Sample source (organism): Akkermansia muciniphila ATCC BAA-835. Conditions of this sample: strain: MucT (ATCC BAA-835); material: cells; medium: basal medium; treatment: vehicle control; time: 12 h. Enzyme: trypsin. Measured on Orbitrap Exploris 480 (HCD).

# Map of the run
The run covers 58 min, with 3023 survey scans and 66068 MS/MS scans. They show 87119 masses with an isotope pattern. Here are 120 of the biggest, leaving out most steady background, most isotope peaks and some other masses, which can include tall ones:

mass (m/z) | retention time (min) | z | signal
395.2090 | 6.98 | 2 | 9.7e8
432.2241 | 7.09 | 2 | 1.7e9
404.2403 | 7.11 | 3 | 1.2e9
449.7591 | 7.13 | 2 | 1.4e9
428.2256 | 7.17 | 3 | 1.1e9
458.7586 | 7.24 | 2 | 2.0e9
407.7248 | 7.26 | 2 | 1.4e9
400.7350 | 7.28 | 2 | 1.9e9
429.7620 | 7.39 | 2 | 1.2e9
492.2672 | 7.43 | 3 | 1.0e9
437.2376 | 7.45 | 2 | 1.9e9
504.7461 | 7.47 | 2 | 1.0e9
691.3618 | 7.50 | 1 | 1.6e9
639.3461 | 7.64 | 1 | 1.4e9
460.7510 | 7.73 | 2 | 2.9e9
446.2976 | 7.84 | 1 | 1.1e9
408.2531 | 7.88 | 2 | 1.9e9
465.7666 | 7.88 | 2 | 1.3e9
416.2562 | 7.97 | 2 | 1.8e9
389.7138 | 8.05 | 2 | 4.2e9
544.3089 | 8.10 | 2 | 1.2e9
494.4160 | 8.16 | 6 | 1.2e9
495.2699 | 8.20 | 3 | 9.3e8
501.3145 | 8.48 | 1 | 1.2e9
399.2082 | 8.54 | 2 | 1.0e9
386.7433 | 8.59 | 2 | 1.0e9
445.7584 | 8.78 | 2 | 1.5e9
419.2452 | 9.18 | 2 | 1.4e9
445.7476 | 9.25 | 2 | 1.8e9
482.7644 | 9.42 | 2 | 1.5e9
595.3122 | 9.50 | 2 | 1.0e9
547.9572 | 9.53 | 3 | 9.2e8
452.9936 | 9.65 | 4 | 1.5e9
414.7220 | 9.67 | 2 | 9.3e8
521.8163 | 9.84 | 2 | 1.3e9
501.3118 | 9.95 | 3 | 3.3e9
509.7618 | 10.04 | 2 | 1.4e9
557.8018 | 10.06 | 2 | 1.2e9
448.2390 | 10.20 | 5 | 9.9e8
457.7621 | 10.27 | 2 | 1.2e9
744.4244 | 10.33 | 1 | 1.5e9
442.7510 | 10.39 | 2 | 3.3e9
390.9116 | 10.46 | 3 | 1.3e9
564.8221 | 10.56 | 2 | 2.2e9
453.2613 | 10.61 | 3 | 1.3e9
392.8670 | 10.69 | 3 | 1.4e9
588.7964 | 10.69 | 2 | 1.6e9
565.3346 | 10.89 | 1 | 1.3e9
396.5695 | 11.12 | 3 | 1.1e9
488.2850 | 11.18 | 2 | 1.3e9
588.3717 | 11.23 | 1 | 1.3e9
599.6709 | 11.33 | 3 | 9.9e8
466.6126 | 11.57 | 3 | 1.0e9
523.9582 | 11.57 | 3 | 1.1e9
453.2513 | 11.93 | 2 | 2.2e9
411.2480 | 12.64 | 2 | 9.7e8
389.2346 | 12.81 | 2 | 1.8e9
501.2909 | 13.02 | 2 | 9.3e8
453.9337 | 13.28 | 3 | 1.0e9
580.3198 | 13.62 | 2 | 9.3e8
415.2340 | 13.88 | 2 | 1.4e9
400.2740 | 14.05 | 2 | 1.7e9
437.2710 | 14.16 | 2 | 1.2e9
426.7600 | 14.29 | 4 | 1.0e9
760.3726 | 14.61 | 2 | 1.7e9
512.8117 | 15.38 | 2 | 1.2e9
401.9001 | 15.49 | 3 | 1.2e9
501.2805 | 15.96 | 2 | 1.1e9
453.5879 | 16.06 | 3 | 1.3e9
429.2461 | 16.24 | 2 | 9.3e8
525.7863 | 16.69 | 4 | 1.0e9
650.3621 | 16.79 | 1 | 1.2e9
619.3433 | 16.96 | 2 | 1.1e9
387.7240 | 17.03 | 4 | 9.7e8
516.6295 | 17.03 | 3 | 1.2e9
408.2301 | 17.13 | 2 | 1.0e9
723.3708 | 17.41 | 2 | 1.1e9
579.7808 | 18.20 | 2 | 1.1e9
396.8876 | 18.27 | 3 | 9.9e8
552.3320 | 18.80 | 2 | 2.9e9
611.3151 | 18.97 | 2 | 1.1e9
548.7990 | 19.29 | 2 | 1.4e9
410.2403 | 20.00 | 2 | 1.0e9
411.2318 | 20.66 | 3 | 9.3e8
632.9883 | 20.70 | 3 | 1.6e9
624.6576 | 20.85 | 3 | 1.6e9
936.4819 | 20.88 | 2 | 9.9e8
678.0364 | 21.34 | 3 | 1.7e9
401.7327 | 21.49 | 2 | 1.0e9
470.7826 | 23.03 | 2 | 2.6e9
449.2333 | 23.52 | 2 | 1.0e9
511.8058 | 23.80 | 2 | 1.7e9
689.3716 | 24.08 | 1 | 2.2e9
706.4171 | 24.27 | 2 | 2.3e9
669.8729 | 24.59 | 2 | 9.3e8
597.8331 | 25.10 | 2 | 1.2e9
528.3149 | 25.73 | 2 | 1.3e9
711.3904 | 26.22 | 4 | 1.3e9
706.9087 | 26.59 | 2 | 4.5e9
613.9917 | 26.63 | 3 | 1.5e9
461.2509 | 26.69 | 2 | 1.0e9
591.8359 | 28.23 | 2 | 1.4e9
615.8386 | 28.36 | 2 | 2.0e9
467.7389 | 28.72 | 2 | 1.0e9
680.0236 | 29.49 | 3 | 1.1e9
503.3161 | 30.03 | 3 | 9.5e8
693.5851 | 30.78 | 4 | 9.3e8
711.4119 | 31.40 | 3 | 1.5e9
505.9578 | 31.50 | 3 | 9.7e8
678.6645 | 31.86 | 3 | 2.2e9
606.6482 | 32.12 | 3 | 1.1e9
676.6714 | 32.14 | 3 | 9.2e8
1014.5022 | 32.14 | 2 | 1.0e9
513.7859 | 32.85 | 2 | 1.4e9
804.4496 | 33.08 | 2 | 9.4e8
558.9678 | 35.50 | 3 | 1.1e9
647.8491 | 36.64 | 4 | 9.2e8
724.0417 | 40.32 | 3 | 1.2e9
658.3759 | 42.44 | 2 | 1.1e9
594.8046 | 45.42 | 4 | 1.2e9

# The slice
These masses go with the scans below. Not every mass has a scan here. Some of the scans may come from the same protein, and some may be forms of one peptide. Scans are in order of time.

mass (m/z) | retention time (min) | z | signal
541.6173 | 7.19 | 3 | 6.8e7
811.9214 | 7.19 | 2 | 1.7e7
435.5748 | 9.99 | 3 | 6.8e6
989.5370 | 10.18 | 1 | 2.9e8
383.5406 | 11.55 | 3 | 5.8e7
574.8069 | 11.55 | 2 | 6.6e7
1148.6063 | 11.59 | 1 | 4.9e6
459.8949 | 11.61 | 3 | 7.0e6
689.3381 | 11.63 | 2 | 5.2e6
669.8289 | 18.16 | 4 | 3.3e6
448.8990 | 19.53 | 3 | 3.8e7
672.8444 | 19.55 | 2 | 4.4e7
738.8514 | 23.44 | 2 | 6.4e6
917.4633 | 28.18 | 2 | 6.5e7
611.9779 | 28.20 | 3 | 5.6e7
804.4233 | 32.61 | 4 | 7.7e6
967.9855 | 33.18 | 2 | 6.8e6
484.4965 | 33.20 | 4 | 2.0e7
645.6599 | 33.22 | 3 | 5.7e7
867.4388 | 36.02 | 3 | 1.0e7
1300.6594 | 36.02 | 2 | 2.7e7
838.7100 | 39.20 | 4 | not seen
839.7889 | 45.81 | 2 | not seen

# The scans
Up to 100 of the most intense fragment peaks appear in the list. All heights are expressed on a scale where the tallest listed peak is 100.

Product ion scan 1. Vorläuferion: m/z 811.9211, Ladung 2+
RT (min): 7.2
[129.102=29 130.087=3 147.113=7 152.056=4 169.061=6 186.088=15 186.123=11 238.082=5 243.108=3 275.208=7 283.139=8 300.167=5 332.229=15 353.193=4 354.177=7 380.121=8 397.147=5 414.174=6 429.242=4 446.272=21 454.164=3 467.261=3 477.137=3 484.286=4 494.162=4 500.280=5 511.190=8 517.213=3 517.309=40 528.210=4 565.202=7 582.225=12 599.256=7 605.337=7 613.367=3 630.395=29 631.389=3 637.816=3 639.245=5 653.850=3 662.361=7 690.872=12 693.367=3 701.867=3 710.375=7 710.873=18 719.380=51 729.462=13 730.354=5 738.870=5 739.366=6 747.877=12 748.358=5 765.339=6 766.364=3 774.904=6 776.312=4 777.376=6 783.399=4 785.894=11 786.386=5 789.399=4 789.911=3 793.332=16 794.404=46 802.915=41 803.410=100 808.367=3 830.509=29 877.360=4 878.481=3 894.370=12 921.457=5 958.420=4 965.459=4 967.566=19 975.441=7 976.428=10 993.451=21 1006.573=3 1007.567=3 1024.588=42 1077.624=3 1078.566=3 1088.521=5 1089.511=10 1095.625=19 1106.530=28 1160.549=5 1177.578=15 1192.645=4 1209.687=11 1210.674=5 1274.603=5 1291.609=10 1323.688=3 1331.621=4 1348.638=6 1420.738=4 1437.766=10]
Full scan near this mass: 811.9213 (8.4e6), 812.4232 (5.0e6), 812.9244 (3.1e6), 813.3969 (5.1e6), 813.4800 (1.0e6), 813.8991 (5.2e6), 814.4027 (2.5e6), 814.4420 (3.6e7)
Leading candidate: GQGGNNAGHTVIANGKK (prob. 99%)
Peak identities:
- y1, 147.113
- y2, 275.208
- y3, 332.229
- y4, 446.272
- y5, 517.309
- y6, 630.395
- y7, 729.462
- y8, 830.509
- y9, 967.566
- y9++, 484.286
- y10, 1024.588
- y11, 1095.625
- y12, 1209.687
- y12++, 605.337
- y13++, 662.361
- y14++, 690.872
- y15, 1437.766
- y15++, 719.380
- y16++, 783.399
- b2, 186.088
- b3, 243.108
- b5, 414.174
- b6, 528.210
- b7, 599.256
- b9, 793.332
- b10, 894.370
- b11, 993.451
- b12, 1106.530
- b13, 1177.578
- b14, 1291.609
- b15, 1348.638
- b16++, 738.870
- y1-H2O, 129.102
- y1-NH3, 130.087
- y4-NH3, 429.242
- y5-NH3, 500.280
- y6-NH3, 613.367
- y10-H2O, 1006.573
- y10-NH3, 1007.567
- y11-H2O, 1077.624
- y12-NH3, 1192.645
- y13-NH3++, 653.850
- y15-NH3, 1420.738
- y15-H2O++, 710.375
- y15-NH3++, 710.873
- y16-NH3++, 774.904
- b2-NH3, 169.061
- b5-NH3, 397.147
- b6-NH3, 511.190
- b7-NH3, 582.225
- b8-NH3, 639.245
- b9-NH3, 776.312
- b10-NH3, 877.360
- b11-H2O, 975.441
- b11-NH3, 976.428
- b12-H2O, 1088.521
- b12-NH3, 1089.511
- b13-NH3, 1160.549
- b14-NH3, 1274.603
- b15-NH3, 1331.621
- b16-NH3++, 730.354
- a9, 765.339
- a11, 965.459
- precursor-H2O++, 802.915
- precursor-NH3++, 803.410
- int. GK, 186.123
- int. NGK, 300.167
- b16++ 13C, 739.366

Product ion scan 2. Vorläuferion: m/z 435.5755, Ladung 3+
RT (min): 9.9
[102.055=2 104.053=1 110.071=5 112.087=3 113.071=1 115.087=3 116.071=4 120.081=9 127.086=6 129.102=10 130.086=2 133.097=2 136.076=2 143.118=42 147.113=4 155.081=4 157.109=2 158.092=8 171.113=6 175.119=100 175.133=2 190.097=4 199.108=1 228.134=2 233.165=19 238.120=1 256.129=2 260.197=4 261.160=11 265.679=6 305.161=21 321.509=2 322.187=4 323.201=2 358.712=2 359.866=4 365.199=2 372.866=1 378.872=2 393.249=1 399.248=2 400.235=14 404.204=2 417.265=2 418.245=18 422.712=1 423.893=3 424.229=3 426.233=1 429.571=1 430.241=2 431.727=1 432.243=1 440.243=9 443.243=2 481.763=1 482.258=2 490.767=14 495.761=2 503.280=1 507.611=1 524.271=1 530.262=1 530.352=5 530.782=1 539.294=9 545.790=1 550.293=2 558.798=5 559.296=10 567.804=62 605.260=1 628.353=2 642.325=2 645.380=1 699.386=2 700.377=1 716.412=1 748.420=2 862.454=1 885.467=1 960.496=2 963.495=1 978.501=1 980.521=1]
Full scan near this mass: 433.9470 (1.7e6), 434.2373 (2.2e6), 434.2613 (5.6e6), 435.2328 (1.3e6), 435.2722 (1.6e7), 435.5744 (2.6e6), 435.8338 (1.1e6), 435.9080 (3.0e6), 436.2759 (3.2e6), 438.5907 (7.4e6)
Leading candidate: GIGPTYADKARR (prob. 99%)
Peak identities:
- y1, 175.119
- y4, 530.352
- y4++, 265.679
- y5, 645.380
- y6, 716.412
- y6++, 358.712
- y7++, 440.243
- y8, 980.521
- y8++, 490.767
- y9++, 539.294
- y9+++, 359.866
- y10++, 567.804
- y10+++, 378.872
- b2, 171.113
- b3, 228.134
- b5, 426.233
- y1-H2O, 157.109
- y1-NH3, 158.092
- y5-NH3, 628.353
- y6-NH3, 699.386
- y7-NH3, 862.454
- y7-NH3++, 431.727
- y8-NH3, 963.495
- y8-H2O++, 481.763
- y8-NH3++, 482.258
- y9-NH3++, 530.782
- y10-H2O++, 558.798
- y10-NH3++, 559.296
- b7-H2O, 642.325
- a2, 143.118
- precursor-H2O+++, 429.571
- int. GP-CO, 127.086
- int. GP, 155.081
- int. PT, 199.108
- int. GPT-H2O, 238.120
- int. GPT, 256.129
- immonium R-NH3, 112.087
- immonium Y, 136.076

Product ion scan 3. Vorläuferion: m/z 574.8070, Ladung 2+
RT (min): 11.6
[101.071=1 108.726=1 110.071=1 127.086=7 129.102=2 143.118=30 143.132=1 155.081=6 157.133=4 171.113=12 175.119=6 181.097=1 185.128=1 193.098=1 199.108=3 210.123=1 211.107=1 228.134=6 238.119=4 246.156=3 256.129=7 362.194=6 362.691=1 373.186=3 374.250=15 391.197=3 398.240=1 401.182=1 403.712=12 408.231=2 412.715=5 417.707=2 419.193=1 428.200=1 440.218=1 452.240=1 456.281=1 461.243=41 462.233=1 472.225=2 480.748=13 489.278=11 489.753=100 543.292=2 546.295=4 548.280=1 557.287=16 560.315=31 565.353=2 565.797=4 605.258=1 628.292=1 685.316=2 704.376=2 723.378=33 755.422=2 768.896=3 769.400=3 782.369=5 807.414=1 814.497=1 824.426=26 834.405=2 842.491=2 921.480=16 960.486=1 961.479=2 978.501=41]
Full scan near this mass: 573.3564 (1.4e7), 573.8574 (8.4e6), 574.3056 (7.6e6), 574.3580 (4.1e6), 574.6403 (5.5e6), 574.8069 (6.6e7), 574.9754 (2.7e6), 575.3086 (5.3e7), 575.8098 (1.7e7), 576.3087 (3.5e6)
Against scan 2, this peptide measures about 156.11 Da lighter. Shared peaks include that scan's b2, b3 and y1. Moved by the same mass, divided by the ion's charge: that scan's y4 to 374.250 (y3 here), y5 to 489.278 (y4 here), y6 to 560.315 (y5 here), y7++ to 362.194 (y6++ here), y8 to 824.426 (y7 here).
Leading candidate: GIGPTYADKAR (prob. 99%)
Peak identities:
- y1, 175.119
- y2, 246.156
- y3, 374.250
- y4, 489.278
- y5, 560.315
- y6, 723.378
- y6++, 362.194
- y7, 824.426
- y7++, 412.715
- y8, 921.480
- y8++, 461.243
- y9, 978.501
- y9++, 489.753
- y10++, 546.295
- b2, 171.113
- b3, 228.134
- y5-NH3, 543.292
- y7-H2O++, 403.712
- y9-H2O, 960.486
- y9-NH3, 961.479
- y9-H2O++, 480.748
- b3-H2O, 210.123
- a2, 143.118
- precursor-H2O++, 565.797
- int. GP-CO, 127.086
- int. GP, 155.081
- int. PT-H2O, 181.097
- int. PT, 199.108
- int. GPT-H2O, 238.119
- int. GPT, 256.129
- int. GPTY, 419.193

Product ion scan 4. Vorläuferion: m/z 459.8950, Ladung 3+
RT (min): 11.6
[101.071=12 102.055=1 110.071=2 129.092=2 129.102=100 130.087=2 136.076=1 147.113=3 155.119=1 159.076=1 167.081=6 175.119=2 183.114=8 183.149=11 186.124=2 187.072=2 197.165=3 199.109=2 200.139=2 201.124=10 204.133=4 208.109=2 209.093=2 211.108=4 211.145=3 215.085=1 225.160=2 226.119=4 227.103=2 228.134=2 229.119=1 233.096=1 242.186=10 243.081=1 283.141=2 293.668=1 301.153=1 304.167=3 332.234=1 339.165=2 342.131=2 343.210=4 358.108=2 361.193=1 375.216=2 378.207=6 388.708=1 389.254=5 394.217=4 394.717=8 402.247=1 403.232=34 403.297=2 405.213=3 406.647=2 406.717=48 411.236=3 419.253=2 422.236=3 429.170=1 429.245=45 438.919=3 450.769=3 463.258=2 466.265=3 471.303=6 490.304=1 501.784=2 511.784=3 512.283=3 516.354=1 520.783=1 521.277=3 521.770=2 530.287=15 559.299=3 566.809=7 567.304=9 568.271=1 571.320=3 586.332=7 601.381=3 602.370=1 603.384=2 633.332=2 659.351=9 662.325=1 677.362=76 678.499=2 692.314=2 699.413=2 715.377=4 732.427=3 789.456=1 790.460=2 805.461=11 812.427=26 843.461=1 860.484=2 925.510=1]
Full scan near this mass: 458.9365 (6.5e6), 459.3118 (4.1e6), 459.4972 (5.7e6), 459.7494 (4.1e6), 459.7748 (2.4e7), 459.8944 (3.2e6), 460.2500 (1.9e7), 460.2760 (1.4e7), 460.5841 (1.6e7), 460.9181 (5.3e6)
Leading candidate: EMDAAQESALGKK (prob. 90%)
Peak identities:
- y1, 147.113
- y3, 332.234
- y5, 516.354
- y6, 603.384
- y7, 732.427
- y8, 860.484
- y9++, 466.265
- y10++, 501.784
- y11++, 559.299
- y1-H2O, 129.102
- y1-NH3, 130.087
- y8-NH3, 843.461
- y8-NH3++, 422.236
- b2-H2O, 243.081
- b3-H2O, 358.108
- a1, 102.055
- a2, 233.096
- immonium Q, 101.071

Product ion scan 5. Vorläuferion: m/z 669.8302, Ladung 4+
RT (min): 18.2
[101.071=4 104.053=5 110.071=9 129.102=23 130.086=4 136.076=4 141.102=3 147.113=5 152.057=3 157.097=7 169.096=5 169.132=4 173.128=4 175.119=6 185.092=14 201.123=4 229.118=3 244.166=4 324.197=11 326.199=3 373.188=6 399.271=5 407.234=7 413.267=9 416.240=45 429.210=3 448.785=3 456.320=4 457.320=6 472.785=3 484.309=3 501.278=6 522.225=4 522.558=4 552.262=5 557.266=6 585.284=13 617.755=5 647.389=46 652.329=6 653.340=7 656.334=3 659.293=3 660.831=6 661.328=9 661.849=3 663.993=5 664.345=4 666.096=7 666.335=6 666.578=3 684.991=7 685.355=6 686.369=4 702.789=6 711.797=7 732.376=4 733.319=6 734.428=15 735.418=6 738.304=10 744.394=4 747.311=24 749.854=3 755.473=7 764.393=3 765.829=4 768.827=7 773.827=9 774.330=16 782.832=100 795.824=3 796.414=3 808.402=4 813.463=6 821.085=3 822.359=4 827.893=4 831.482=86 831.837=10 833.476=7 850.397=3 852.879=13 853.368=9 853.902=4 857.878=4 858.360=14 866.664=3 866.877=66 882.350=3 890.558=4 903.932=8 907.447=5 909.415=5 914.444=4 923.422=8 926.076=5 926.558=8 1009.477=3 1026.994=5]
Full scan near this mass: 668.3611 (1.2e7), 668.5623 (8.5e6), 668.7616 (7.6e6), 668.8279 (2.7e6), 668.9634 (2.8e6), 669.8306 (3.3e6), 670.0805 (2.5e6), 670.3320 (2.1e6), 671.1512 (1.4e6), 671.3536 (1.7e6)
Leading candidate: MNNEQHQNTHTSAAPAIPSPFQKK (prob. 90%)
Peak identities:
- y1, 147.113
- y5, 647.389
- y5++, 324.197
- y6, 734.428
- y7, 831.482
- y7++, 416.240
- y8++, 472.785
- b7, 882.350
- b10++, 617.755
- b12++, 711.797
- b13++, 747.311
- b14++, 782.832
- b14+++, 522.225
- b16++, 866.877
- b17++, 923.422
- y1-H2O, 129.102
- y1-NH3, 130.086
- y7-H2O, 813.463
- y7-H2O++, 407.234
- y8-H2O, 926.558
- b12-H2O++, 702.789
- b13-H2O++, 738.304
- b14-H2O++, 773.827
- b14-NH3++, 774.330
- b15-H2O++, 822.359
- b16-H2O++, 857.878
- b16-NH3++, 858.360
- int. AP-CO, 141.102
- int. PS-CO, 157.097
- int. AP, 169.096
- int. PS, 185.092
- int. PFQ, 373.188
- immonium Q, 101.071
- immonium M, 104.053
- immonium H, 110.071
- b14+++ 13C, 522.558

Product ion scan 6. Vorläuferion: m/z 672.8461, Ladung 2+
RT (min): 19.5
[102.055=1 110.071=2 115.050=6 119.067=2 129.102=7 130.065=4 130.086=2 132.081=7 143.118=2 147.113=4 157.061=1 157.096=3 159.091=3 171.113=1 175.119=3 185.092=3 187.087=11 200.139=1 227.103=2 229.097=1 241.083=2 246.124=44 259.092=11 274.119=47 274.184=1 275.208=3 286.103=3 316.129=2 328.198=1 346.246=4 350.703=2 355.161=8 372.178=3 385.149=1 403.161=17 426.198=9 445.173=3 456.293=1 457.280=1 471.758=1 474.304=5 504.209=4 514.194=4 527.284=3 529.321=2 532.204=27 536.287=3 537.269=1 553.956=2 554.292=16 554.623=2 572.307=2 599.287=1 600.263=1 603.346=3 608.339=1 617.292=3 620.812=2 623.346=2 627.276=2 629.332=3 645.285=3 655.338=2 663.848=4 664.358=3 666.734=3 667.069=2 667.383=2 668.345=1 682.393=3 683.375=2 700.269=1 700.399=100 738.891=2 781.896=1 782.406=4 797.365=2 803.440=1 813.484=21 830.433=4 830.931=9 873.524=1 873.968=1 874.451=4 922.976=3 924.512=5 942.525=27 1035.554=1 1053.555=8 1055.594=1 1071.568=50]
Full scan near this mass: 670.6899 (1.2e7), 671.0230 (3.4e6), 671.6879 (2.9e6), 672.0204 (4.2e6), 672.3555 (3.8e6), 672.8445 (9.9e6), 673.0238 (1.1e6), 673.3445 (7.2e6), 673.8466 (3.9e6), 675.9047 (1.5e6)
Leading candidate: SWEEIPEQAKK (prob. 99%)
Peak identities:
- y1, 147.113
- y2, 275.208
- y3, 346.246
- y4, 474.304
- y5, 603.346
- y6, 700.399
- y6++, 350.703
- y7, 813.484
- y8, 942.525
- y9, 1071.568
- y9++, 536.287
- y10++, 629.332
- b2, 274.119
- b3, 403.161
- b4, 532.204
- b5, 645.285
- y1-H2O, 129.102
- y1-NH3, 130.086
- y4-H2O, 456.293
- y4-NH3, 457.280
- y6-H2O, 682.393
- y6-NH3, 683.375
- y8-H2O, 924.512
- y9-H2O, 1053.555
- y9-H2O++, 527.284
- y10-NH3++, 620.812
- b3-H2O, 385.149
- b4-H2O, 514.194
- b5-H2O, 627.276
- a2, 246.124
- a4, 504.209
- a5, 617.292
- int. AK, 200.139
- int. PE, 227.103
- int. EE-H2O, 241.083
- int. EE, 259.092
- int. WE, 316.129
- int. QAK, 328.198
- int. PEQ, 355.161
- int. EEI, 372.178
- int. PEQA, 426.198
- int. WEE, 445.173
- int. PEQAK, 554.292
- immonium E, 102.055
- immonium W, 159.091

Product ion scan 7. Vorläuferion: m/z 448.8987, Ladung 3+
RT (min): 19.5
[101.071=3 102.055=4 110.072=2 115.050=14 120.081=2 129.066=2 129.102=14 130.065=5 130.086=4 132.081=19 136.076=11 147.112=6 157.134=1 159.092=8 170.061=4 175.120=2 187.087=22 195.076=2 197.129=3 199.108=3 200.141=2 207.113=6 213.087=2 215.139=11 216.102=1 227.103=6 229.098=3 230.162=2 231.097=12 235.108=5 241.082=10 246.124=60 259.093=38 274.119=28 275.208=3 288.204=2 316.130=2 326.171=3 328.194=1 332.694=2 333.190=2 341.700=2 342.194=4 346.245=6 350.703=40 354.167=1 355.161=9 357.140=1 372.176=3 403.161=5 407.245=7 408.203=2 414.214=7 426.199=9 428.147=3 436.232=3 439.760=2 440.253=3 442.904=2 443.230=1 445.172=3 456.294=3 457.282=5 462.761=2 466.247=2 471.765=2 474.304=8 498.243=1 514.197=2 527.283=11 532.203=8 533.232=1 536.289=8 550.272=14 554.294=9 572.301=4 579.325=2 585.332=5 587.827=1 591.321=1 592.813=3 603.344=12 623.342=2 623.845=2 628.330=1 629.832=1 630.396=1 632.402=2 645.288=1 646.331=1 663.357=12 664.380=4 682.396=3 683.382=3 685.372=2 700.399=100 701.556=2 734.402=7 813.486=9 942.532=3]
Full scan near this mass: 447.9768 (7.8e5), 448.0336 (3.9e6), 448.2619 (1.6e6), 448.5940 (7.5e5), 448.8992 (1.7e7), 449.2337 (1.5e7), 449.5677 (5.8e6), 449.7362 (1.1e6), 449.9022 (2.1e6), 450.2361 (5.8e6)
Same neutral mass as scan 6, in a different charge state and at about the same time. Recurring here: that scan's y3, y4, y5, y6, y6++, y7, y8 and y9++.
Leading candidate: SWEEIPEQAKK (prob. 99%)
Peak identities:
- y1, 147.112
- y2, 275.208
- y3, 346.245
- y4, 474.304
- y5, 603.344
- y6, 700.399
- y6++, 350.703
- y7, 813.486
- y7++, 407.245
- y8, 942.532
- y8++, 471.765
- y9++, 536.289
- b2, 274.119
- b3, 403.161
- b4, 532.203
- b5, 645.288
- y1-H2O, 129.102
- y1-NH3, 130.086
- y4-H2O, 456.294
- y5-H2O, 585.332
- y6-H2O++, 341.700
- y8-H2O++, 462.761
- y9-H2O++, 527.283
- b4-H2O, 514.197
- a2, 246.124
- int. PE-CO, 199.108
- int. AK, 200.141
- int. PE, 227.103
- int. EE-CO, 231.097
- int. EE-H2O, 241.082
- int. EE, 259.093
- int. WE, 316.130
- int. EEI-H2O, 354.167
- int. PEQ, 355.161
- int. EEI, 372.176
- int. PEQA, 426.199
- int. WEE, 445.172
- int. PEQAK, 554.294
- immonium Q, 101.071
- immonium E, 102.055
- immonium W, 159.092

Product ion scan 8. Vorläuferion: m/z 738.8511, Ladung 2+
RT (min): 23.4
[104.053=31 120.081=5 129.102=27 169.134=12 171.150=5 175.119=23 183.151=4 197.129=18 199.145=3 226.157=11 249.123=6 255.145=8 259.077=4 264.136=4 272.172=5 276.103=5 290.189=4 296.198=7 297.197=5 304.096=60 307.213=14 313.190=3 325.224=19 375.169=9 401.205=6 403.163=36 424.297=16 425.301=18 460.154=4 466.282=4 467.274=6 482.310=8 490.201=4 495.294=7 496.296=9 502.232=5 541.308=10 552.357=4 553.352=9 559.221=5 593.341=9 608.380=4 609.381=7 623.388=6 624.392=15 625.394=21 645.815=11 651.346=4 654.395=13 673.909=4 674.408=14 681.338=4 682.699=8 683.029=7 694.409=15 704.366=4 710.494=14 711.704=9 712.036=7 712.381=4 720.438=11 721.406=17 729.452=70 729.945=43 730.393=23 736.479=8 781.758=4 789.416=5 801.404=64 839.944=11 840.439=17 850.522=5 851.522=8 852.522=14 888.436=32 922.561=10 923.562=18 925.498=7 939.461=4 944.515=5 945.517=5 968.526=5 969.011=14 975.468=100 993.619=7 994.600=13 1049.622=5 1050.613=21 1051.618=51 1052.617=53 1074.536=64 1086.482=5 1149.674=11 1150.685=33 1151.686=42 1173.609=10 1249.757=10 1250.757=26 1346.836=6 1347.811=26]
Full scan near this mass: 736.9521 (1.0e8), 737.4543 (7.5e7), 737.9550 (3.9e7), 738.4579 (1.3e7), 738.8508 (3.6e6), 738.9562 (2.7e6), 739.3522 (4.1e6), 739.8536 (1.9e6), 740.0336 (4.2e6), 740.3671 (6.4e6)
Leading candidate: DGMVVSSPAAMNAAR (prob. 99%)
Peak identities:
- y1, 175.119
- y8, 801.404
- y8++, 401.205
- y9, 888.436
- y10, 975.468
- y11, 1074.536
- y12, 1173.609
- y14++, 681.338
- b3, 304.096
- b4, 403.163
- b5, 502.232
- a3, 276.103
- a4, 375.169
- immonium M, 104.053

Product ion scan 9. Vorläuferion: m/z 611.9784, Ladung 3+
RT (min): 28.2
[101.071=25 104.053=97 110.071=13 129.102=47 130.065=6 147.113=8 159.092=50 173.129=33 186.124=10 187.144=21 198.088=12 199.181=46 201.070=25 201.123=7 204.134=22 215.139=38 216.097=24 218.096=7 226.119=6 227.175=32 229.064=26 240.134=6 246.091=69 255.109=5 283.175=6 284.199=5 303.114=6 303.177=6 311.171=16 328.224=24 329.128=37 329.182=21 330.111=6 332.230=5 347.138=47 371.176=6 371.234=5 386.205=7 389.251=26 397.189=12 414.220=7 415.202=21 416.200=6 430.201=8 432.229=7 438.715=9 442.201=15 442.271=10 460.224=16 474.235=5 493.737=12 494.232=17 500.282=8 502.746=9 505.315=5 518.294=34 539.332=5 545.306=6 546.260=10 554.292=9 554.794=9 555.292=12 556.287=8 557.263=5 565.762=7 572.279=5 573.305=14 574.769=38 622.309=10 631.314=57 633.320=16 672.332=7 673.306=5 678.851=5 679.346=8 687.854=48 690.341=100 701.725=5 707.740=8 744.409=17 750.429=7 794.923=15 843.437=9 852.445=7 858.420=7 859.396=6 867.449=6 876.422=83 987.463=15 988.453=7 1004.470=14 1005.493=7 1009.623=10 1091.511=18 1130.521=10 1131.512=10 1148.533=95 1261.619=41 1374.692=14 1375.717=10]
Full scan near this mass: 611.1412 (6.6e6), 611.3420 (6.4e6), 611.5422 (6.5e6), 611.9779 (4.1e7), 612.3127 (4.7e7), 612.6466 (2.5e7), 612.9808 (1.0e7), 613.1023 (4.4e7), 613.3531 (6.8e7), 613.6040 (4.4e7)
Leading candidate: MNTIIIGSQWGDEGKGK (prob. 99%)
Peak identities:
- y1, 147.113
- y2, 204.134
- y3, 332.230
- y4, 389.251
- y5, 518.294
- y6, 633.320
- y7, 690.341
- y8, 876.422
- y8++, 438.715
- y9++, 502.746
- y10, 1091.511
- y10++, 546.260
- y11, 1148.533
- y11++, 574.769
- y12, 1261.619
- y12++, 631.314
- y13, 1374.692
- y13++, 687.854
- y15++, 794.923
- b2, 246.091
- b3, 347.138
- b4, 460.224
- b5, 573.305
- y1-H2O, 129.102
- y2-H2O, 186.124
- y5-H2O, 500.282
- y7-H2O, 672.332
- y8-NH3, 859.396
- y8-NH3++, 430.201
- y9-NH3, 987.463
- y9-H2O++, 493.737
- y9-NH3++, 494.232
- y11-H2O, 1130.521
- y11-NH3, 1131.512
- y11-H2O++, 565.762
- y12-H2O++, 622.309
- y13-H2O++, 678.851
- y13-NH3++, 679.346
- y16-NH3++, 843.437
- b2-NH3, 229.064
- b3-H2O, 329.128
- b3-NH3, 330.111
- b5-H2O, 555.292
- a2, 218.096
- a4, 432.229
- int. TI-CO, 187.144
- int. NT-H2O, 198.088
- int. II-CO, 199.181
- int. TI, 215.139
- int. NT, 216.097
- int. II, 227.175
- int. IIG, 284.199
- int. NTI-H2O, 311.171
- int. TII, 328.224
- int. NTI, 329.182
- int. IGSQ, 386.205
- immonium Q, 101.071
- immonium M, 104.053
- immonium W, 159.092

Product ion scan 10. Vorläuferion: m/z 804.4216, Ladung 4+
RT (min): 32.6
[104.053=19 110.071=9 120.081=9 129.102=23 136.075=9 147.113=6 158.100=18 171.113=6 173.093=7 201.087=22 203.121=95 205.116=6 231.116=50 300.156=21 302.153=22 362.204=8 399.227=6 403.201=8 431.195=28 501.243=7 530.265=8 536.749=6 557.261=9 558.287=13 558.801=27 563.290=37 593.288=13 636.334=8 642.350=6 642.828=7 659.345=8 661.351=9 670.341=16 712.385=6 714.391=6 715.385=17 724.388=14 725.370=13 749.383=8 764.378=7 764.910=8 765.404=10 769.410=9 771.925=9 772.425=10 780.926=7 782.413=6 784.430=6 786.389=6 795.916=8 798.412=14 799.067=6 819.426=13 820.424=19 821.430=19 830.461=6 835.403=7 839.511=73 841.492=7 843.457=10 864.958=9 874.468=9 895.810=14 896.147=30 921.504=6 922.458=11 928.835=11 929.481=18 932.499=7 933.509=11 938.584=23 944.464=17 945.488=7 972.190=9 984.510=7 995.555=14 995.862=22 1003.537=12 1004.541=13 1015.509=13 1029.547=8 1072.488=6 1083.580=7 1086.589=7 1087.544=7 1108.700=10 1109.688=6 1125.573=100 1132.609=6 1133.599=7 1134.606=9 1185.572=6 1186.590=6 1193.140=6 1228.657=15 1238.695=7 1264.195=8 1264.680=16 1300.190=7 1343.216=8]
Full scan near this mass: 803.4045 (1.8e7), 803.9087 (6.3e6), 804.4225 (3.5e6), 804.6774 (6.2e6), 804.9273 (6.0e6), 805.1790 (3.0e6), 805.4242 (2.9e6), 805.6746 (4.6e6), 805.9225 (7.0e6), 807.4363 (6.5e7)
Leading candidate: MVAEVSAAADVLRPHITNTIPVMHEAVASGK (prob. 90%)
Peak identities:
- y1, 147.113
- y4, 362.204
- y7, 661.351
- y8, 798.412
- y11, 1125.573
- y11++, 563.290
- y19++, 1029.547
- y22++, 1193.140
- y23++, 1228.657
- y26++, 1343.216
- y26+++, 895.810
- y27+++, 928.835
- b2, 231.116
- b3, 302.153
- b4, 431.195
- b5, 530.265
- y1-H2O, 129.102
- y4-NH3++, 173.093
- b15-H2O++, 765.404
- b18-H2O++, 929.481
- b22-H2O++, 1134.606
- a2, 203.121
- a4, 403.201
- int. VAE, 300.156
- int. VAEV, 399.227
- immonium M, 104.053
- immonium H, 110.071
- y26+++ 13C, 896.147

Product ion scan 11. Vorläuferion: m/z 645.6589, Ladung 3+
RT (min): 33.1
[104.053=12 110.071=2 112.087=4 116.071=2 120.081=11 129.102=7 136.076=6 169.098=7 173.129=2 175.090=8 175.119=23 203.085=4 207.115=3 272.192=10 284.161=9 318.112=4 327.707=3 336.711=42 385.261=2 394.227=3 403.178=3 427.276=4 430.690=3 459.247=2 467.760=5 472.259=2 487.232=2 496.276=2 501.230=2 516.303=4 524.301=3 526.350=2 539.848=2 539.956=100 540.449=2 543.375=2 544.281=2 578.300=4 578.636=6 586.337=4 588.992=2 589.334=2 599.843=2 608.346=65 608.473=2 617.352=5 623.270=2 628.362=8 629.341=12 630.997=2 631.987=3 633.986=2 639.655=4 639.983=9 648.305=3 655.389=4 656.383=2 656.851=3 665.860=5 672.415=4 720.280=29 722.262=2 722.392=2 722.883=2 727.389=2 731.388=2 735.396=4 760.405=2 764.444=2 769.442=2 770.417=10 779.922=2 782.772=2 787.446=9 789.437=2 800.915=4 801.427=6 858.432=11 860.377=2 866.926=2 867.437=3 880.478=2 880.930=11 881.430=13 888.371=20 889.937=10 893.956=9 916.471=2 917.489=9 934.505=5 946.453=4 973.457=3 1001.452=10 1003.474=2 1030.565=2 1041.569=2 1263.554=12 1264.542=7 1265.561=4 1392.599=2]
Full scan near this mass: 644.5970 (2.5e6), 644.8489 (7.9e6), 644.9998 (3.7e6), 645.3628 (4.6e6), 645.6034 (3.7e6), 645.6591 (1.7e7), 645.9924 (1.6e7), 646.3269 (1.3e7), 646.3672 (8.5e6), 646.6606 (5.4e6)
Leading candidate: MADMRDPAIFDEVLRR (prob. 99%)
Peak identities:
- y1, 175.119
- y4, 543.375
- y4++, 272.192
- y5, 672.415
- y5++, 336.711
- y6, 787.446
- y6++, 394.227
- y7, 934.505
- y7++, 467.760
- y8++, 524.301
- y10++, 608.346
- y11++, 665.860
- y13+++, 539.956
- y14+++, 578.300
- b2, 203.085
- b3, 318.112
- b6, 720.280
- b8, 888.371
- b9, 1001.452
- b9++, 501.230
- b11, 1263.554
- b12, 1392.599
- b15++, 880.930
- y3-NH3, 427.276
- y4-NH3, 526.350
- y5-NH3, 655.389
- y5-H2O++, 327.707
- y6-NH3, 770.417
- y7-NH3, 917.489
- y7-NH3++, 459.247
- y8-NH3, 1030.565
- y11-H2O++, 656.851
- y12-NH3++, 735.396
- y13-NH3++, 800.915
- y14-NH3++, 858.432
- y15-NH3++, 893.956
- b11-H2O++, 623.270
- a2, 175.090
- a8, 860.377
- a9, 973.457
- precursor-H2O+++, 639.655
- precursor-NH3+++, 639.983
- int. PA, 169.098
- int. DMR, 403.178
- int. PAIFD, 544.281
- immonium M, 104.053
- immonium R-NH3, 112.087
- immonium F, 120.081
- y14+++ 13C, 578.636
- b15++ 13C, 881.430

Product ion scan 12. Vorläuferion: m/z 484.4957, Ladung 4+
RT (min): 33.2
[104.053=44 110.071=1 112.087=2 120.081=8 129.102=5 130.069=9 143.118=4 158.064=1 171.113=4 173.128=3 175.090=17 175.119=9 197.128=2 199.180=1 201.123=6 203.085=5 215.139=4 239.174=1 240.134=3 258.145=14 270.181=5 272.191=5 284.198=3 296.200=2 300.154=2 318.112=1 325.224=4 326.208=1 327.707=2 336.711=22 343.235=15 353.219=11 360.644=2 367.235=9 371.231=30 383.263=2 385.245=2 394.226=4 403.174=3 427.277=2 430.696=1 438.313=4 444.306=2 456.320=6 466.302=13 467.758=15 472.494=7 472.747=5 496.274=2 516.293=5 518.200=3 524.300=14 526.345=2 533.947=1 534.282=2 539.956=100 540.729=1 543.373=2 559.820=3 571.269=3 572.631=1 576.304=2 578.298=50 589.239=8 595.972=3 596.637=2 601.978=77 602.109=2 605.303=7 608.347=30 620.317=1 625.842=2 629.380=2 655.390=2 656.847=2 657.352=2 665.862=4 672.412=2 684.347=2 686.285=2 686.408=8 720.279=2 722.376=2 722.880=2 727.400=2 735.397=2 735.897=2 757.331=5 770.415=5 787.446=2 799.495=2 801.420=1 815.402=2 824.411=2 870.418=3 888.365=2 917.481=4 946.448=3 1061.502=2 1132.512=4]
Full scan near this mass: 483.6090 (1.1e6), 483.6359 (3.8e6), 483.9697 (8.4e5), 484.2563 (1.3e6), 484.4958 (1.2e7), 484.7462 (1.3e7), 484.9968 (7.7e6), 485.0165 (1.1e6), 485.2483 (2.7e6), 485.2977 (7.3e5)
Same neutral mass as scan 11, at another charge and at about the same time. Recurring here: that scan's y6, y6++, y7++, y8++, y10++, y11++, y13+++ and y14+++.
Leading candidate: MADMRDPAIFDEVLRR (prob. 99%)
Peak identities:
- y1, 175.119
- y3, 444.306
- y4, 543.373
- y4++, 272.191
- y5, 672.412
- y5++, 336.711
- y6, 787.446
- y6++, 394.226
- y7++, 467.758
- y8++, 524.300
- y9++, 559.820
- y10++, 608.347
- y11++, 665.862
- y12+++, 496.274
- y13+++, 539.956
- y14+++, 578.298
- y15+++, 601.978
- b2, 203.085
- b3, 318.112
- b6, 720.279
- b6++, 360.644
- b8, 888.365
- y3-NH3, 427.277
- y4-NH3, 526.345
- y5-NH3, 655.390
- y5-H2O++, 327.707
- y6-NH3, 770.415
- y7-NH3, 917.481
- y11-H2O++, 656.847
- y11-NH3++, 657.352
- y12-NH3++, 735.397
- a2, 175.090
- int. DMR, 403.174
- int. DMRD, 518.200
- immonium M, 104.053
- immonium R-NH3, 112.087
- immonium F, 120.081
- y12-NH3++ 13C, 735.897

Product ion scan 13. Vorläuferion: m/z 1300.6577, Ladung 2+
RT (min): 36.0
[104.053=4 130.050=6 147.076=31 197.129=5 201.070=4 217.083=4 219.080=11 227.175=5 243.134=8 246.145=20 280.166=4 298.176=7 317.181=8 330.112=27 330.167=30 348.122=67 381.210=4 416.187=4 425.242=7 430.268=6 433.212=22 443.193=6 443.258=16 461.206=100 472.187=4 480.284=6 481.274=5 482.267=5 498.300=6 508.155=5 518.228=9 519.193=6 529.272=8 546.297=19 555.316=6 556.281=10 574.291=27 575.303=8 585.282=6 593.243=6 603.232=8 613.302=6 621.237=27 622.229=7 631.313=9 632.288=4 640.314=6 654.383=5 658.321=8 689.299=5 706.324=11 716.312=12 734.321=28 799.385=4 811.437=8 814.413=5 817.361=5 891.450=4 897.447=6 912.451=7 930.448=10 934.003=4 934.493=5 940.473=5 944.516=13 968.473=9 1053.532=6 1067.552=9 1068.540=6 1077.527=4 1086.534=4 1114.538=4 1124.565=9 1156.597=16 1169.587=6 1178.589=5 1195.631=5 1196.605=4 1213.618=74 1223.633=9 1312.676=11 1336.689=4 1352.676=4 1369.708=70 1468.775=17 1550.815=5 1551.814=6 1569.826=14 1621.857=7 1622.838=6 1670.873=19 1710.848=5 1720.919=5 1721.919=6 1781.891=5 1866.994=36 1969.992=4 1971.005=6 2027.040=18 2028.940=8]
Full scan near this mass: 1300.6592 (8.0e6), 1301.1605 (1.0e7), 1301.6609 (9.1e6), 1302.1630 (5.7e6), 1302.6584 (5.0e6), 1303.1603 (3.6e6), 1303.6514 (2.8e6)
Leading candidate: MSELIGCPVTTVGVGPDREQTIAVQ (prob. 99%)
Peak identities:
- y1, 147.076
- y2, 246.145
- y3, 317.181
- y4, 430.268
- y8, 944.516
- y10, 1156.597
- y11, 1213.618
- y12, 1312.676
- y13, 1369.708
- y14, 1468.775
- y15, 1569.826
- y16, 1670.873
- y18, 1866.994
- y18++, 934.003
- y19, 1969.992
- y20, 2027.040
- b2, 219.080
- b3, 348.122
- b4, 461.206
- b5, 574.291
- b6, 631.313
- b7, 734.321
- b9, 930.448
- y1-NH3, 130.050
- y13-NH3, 1352.676
- y15-H2O, 1551.814
- b2-H2O, 201.070
- b3-H2O, 330.112
- b4-H2O, 443.193
- b5-H2O, 556.281
- b6-H2O, 613.302
- b7-H2O, 716.312
- a4, 433.212
- a5, 546.297
- a7, 706.324
- int. PV, 197.129
- int. SE, 217.083
- int. LI, 227.175
- int. EL, 243.134
- int. PVT-H2O, 280.166
- int. PVT, 298.176
- int. SEL, 330.167
- int. PVTTVG, 555.316
- immonium M, 104.053
- y19 13C, 1971.005

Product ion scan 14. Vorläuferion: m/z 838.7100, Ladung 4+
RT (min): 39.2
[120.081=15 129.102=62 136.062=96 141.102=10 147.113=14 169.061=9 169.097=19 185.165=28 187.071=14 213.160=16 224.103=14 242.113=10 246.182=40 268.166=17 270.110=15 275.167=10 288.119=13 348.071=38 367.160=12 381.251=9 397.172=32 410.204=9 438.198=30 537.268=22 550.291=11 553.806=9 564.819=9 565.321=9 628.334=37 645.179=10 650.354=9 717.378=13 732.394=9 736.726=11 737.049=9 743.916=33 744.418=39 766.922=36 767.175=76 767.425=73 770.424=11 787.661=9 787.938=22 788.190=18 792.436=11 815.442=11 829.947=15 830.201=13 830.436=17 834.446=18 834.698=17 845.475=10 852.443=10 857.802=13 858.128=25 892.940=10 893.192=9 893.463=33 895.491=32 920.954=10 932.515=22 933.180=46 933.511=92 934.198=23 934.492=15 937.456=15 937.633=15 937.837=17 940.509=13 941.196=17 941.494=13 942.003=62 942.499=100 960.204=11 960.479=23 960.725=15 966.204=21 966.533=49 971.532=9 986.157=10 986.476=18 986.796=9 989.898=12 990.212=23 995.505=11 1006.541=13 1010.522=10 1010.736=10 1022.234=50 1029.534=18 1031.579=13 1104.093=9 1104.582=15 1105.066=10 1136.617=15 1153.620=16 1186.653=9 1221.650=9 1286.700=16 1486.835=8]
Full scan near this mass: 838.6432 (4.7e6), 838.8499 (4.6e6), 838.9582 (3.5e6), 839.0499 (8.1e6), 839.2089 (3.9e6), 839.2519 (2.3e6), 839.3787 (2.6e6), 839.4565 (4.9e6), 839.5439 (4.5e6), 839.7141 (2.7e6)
Leading candidate: unassigned

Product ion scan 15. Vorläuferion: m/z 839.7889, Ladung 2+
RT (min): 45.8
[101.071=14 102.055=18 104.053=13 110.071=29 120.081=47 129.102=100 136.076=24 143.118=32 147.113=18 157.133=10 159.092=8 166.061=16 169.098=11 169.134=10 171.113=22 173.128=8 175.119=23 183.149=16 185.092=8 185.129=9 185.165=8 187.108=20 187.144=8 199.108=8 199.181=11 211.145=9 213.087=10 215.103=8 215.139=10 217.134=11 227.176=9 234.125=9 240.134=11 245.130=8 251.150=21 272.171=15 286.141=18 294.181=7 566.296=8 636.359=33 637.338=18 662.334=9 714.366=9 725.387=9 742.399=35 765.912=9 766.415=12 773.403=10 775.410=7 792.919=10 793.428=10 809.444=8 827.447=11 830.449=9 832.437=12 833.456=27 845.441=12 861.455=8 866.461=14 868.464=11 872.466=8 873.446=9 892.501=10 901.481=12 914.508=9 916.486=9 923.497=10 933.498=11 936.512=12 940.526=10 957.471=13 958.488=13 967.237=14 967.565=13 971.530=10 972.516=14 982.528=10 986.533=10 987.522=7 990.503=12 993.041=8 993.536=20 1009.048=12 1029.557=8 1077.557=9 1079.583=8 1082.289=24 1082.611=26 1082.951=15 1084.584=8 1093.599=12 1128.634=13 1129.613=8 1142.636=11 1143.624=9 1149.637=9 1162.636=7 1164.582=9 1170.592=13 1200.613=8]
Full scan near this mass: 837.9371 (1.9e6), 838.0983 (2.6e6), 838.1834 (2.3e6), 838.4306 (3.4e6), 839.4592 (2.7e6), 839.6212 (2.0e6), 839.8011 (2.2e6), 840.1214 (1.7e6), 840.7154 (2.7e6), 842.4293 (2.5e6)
Leading candidate: no peptide assigned

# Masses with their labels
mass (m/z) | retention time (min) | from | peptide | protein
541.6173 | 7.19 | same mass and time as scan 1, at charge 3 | GQGGNNAGHTVIANGKK | purA
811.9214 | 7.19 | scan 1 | GQGGNNAGHTVIANGKK | purA
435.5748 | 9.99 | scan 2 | GIGPTYADKARR | purA
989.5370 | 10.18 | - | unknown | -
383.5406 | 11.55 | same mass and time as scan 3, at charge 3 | GIGPTYADKAR | purA
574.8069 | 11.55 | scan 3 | GIGPTYADKAR | purA
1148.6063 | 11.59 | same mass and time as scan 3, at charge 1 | GIGPTYADKAR | purA
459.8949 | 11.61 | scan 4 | EMDAAQESALGKK | purA
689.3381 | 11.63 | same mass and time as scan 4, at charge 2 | EMDAAQESALGKK | purA
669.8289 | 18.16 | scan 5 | MNNEQHQNTHTSAAPAIPSPFQKK | AI-2E family transporter (B2ULS1)
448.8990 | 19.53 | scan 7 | SWEEIPEQAKK | purA
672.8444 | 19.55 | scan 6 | SWEEIPEQAKK | purA
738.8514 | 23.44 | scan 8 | DGMVVSSPAAMNAAR | Uncharacterized protein (B2UMY6)
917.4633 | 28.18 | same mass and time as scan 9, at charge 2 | MNTIIIGSQWGDEGKGK | purA
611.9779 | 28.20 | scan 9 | MNTIIIGSQWGDEGKGK | purA
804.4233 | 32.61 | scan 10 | MVAEVSAAADVLRPHITNTIPVMHEAVASGK | purA
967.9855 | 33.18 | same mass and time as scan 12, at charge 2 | MADMRDPAIFDEVLRR | purA
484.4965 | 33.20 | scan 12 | MADMRDPAIFDEVLRR | purA
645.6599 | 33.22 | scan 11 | MADMRDPAIFDEVLRR | purA
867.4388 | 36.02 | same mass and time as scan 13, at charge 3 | MSELIGCPVTTVGVGPDREQTIAVQ | purA
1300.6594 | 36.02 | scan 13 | MSELIGCPVTTVGVGPDREQTIAVQ | purA
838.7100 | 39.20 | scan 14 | unknown | -
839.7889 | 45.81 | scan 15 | unknown | -

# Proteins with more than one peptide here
- Scans 1, 2, 3, 4, 6, 7, 9, 10, 11, 12 and 13: 9 peptides of Adenylosuccinate synthetase (purA, B2UPQ6). These scans cover residues 1-17, 32-48, 112-124, 132-143, 148-163, 185-215, 384-394 and 399-423 of its 423 residues.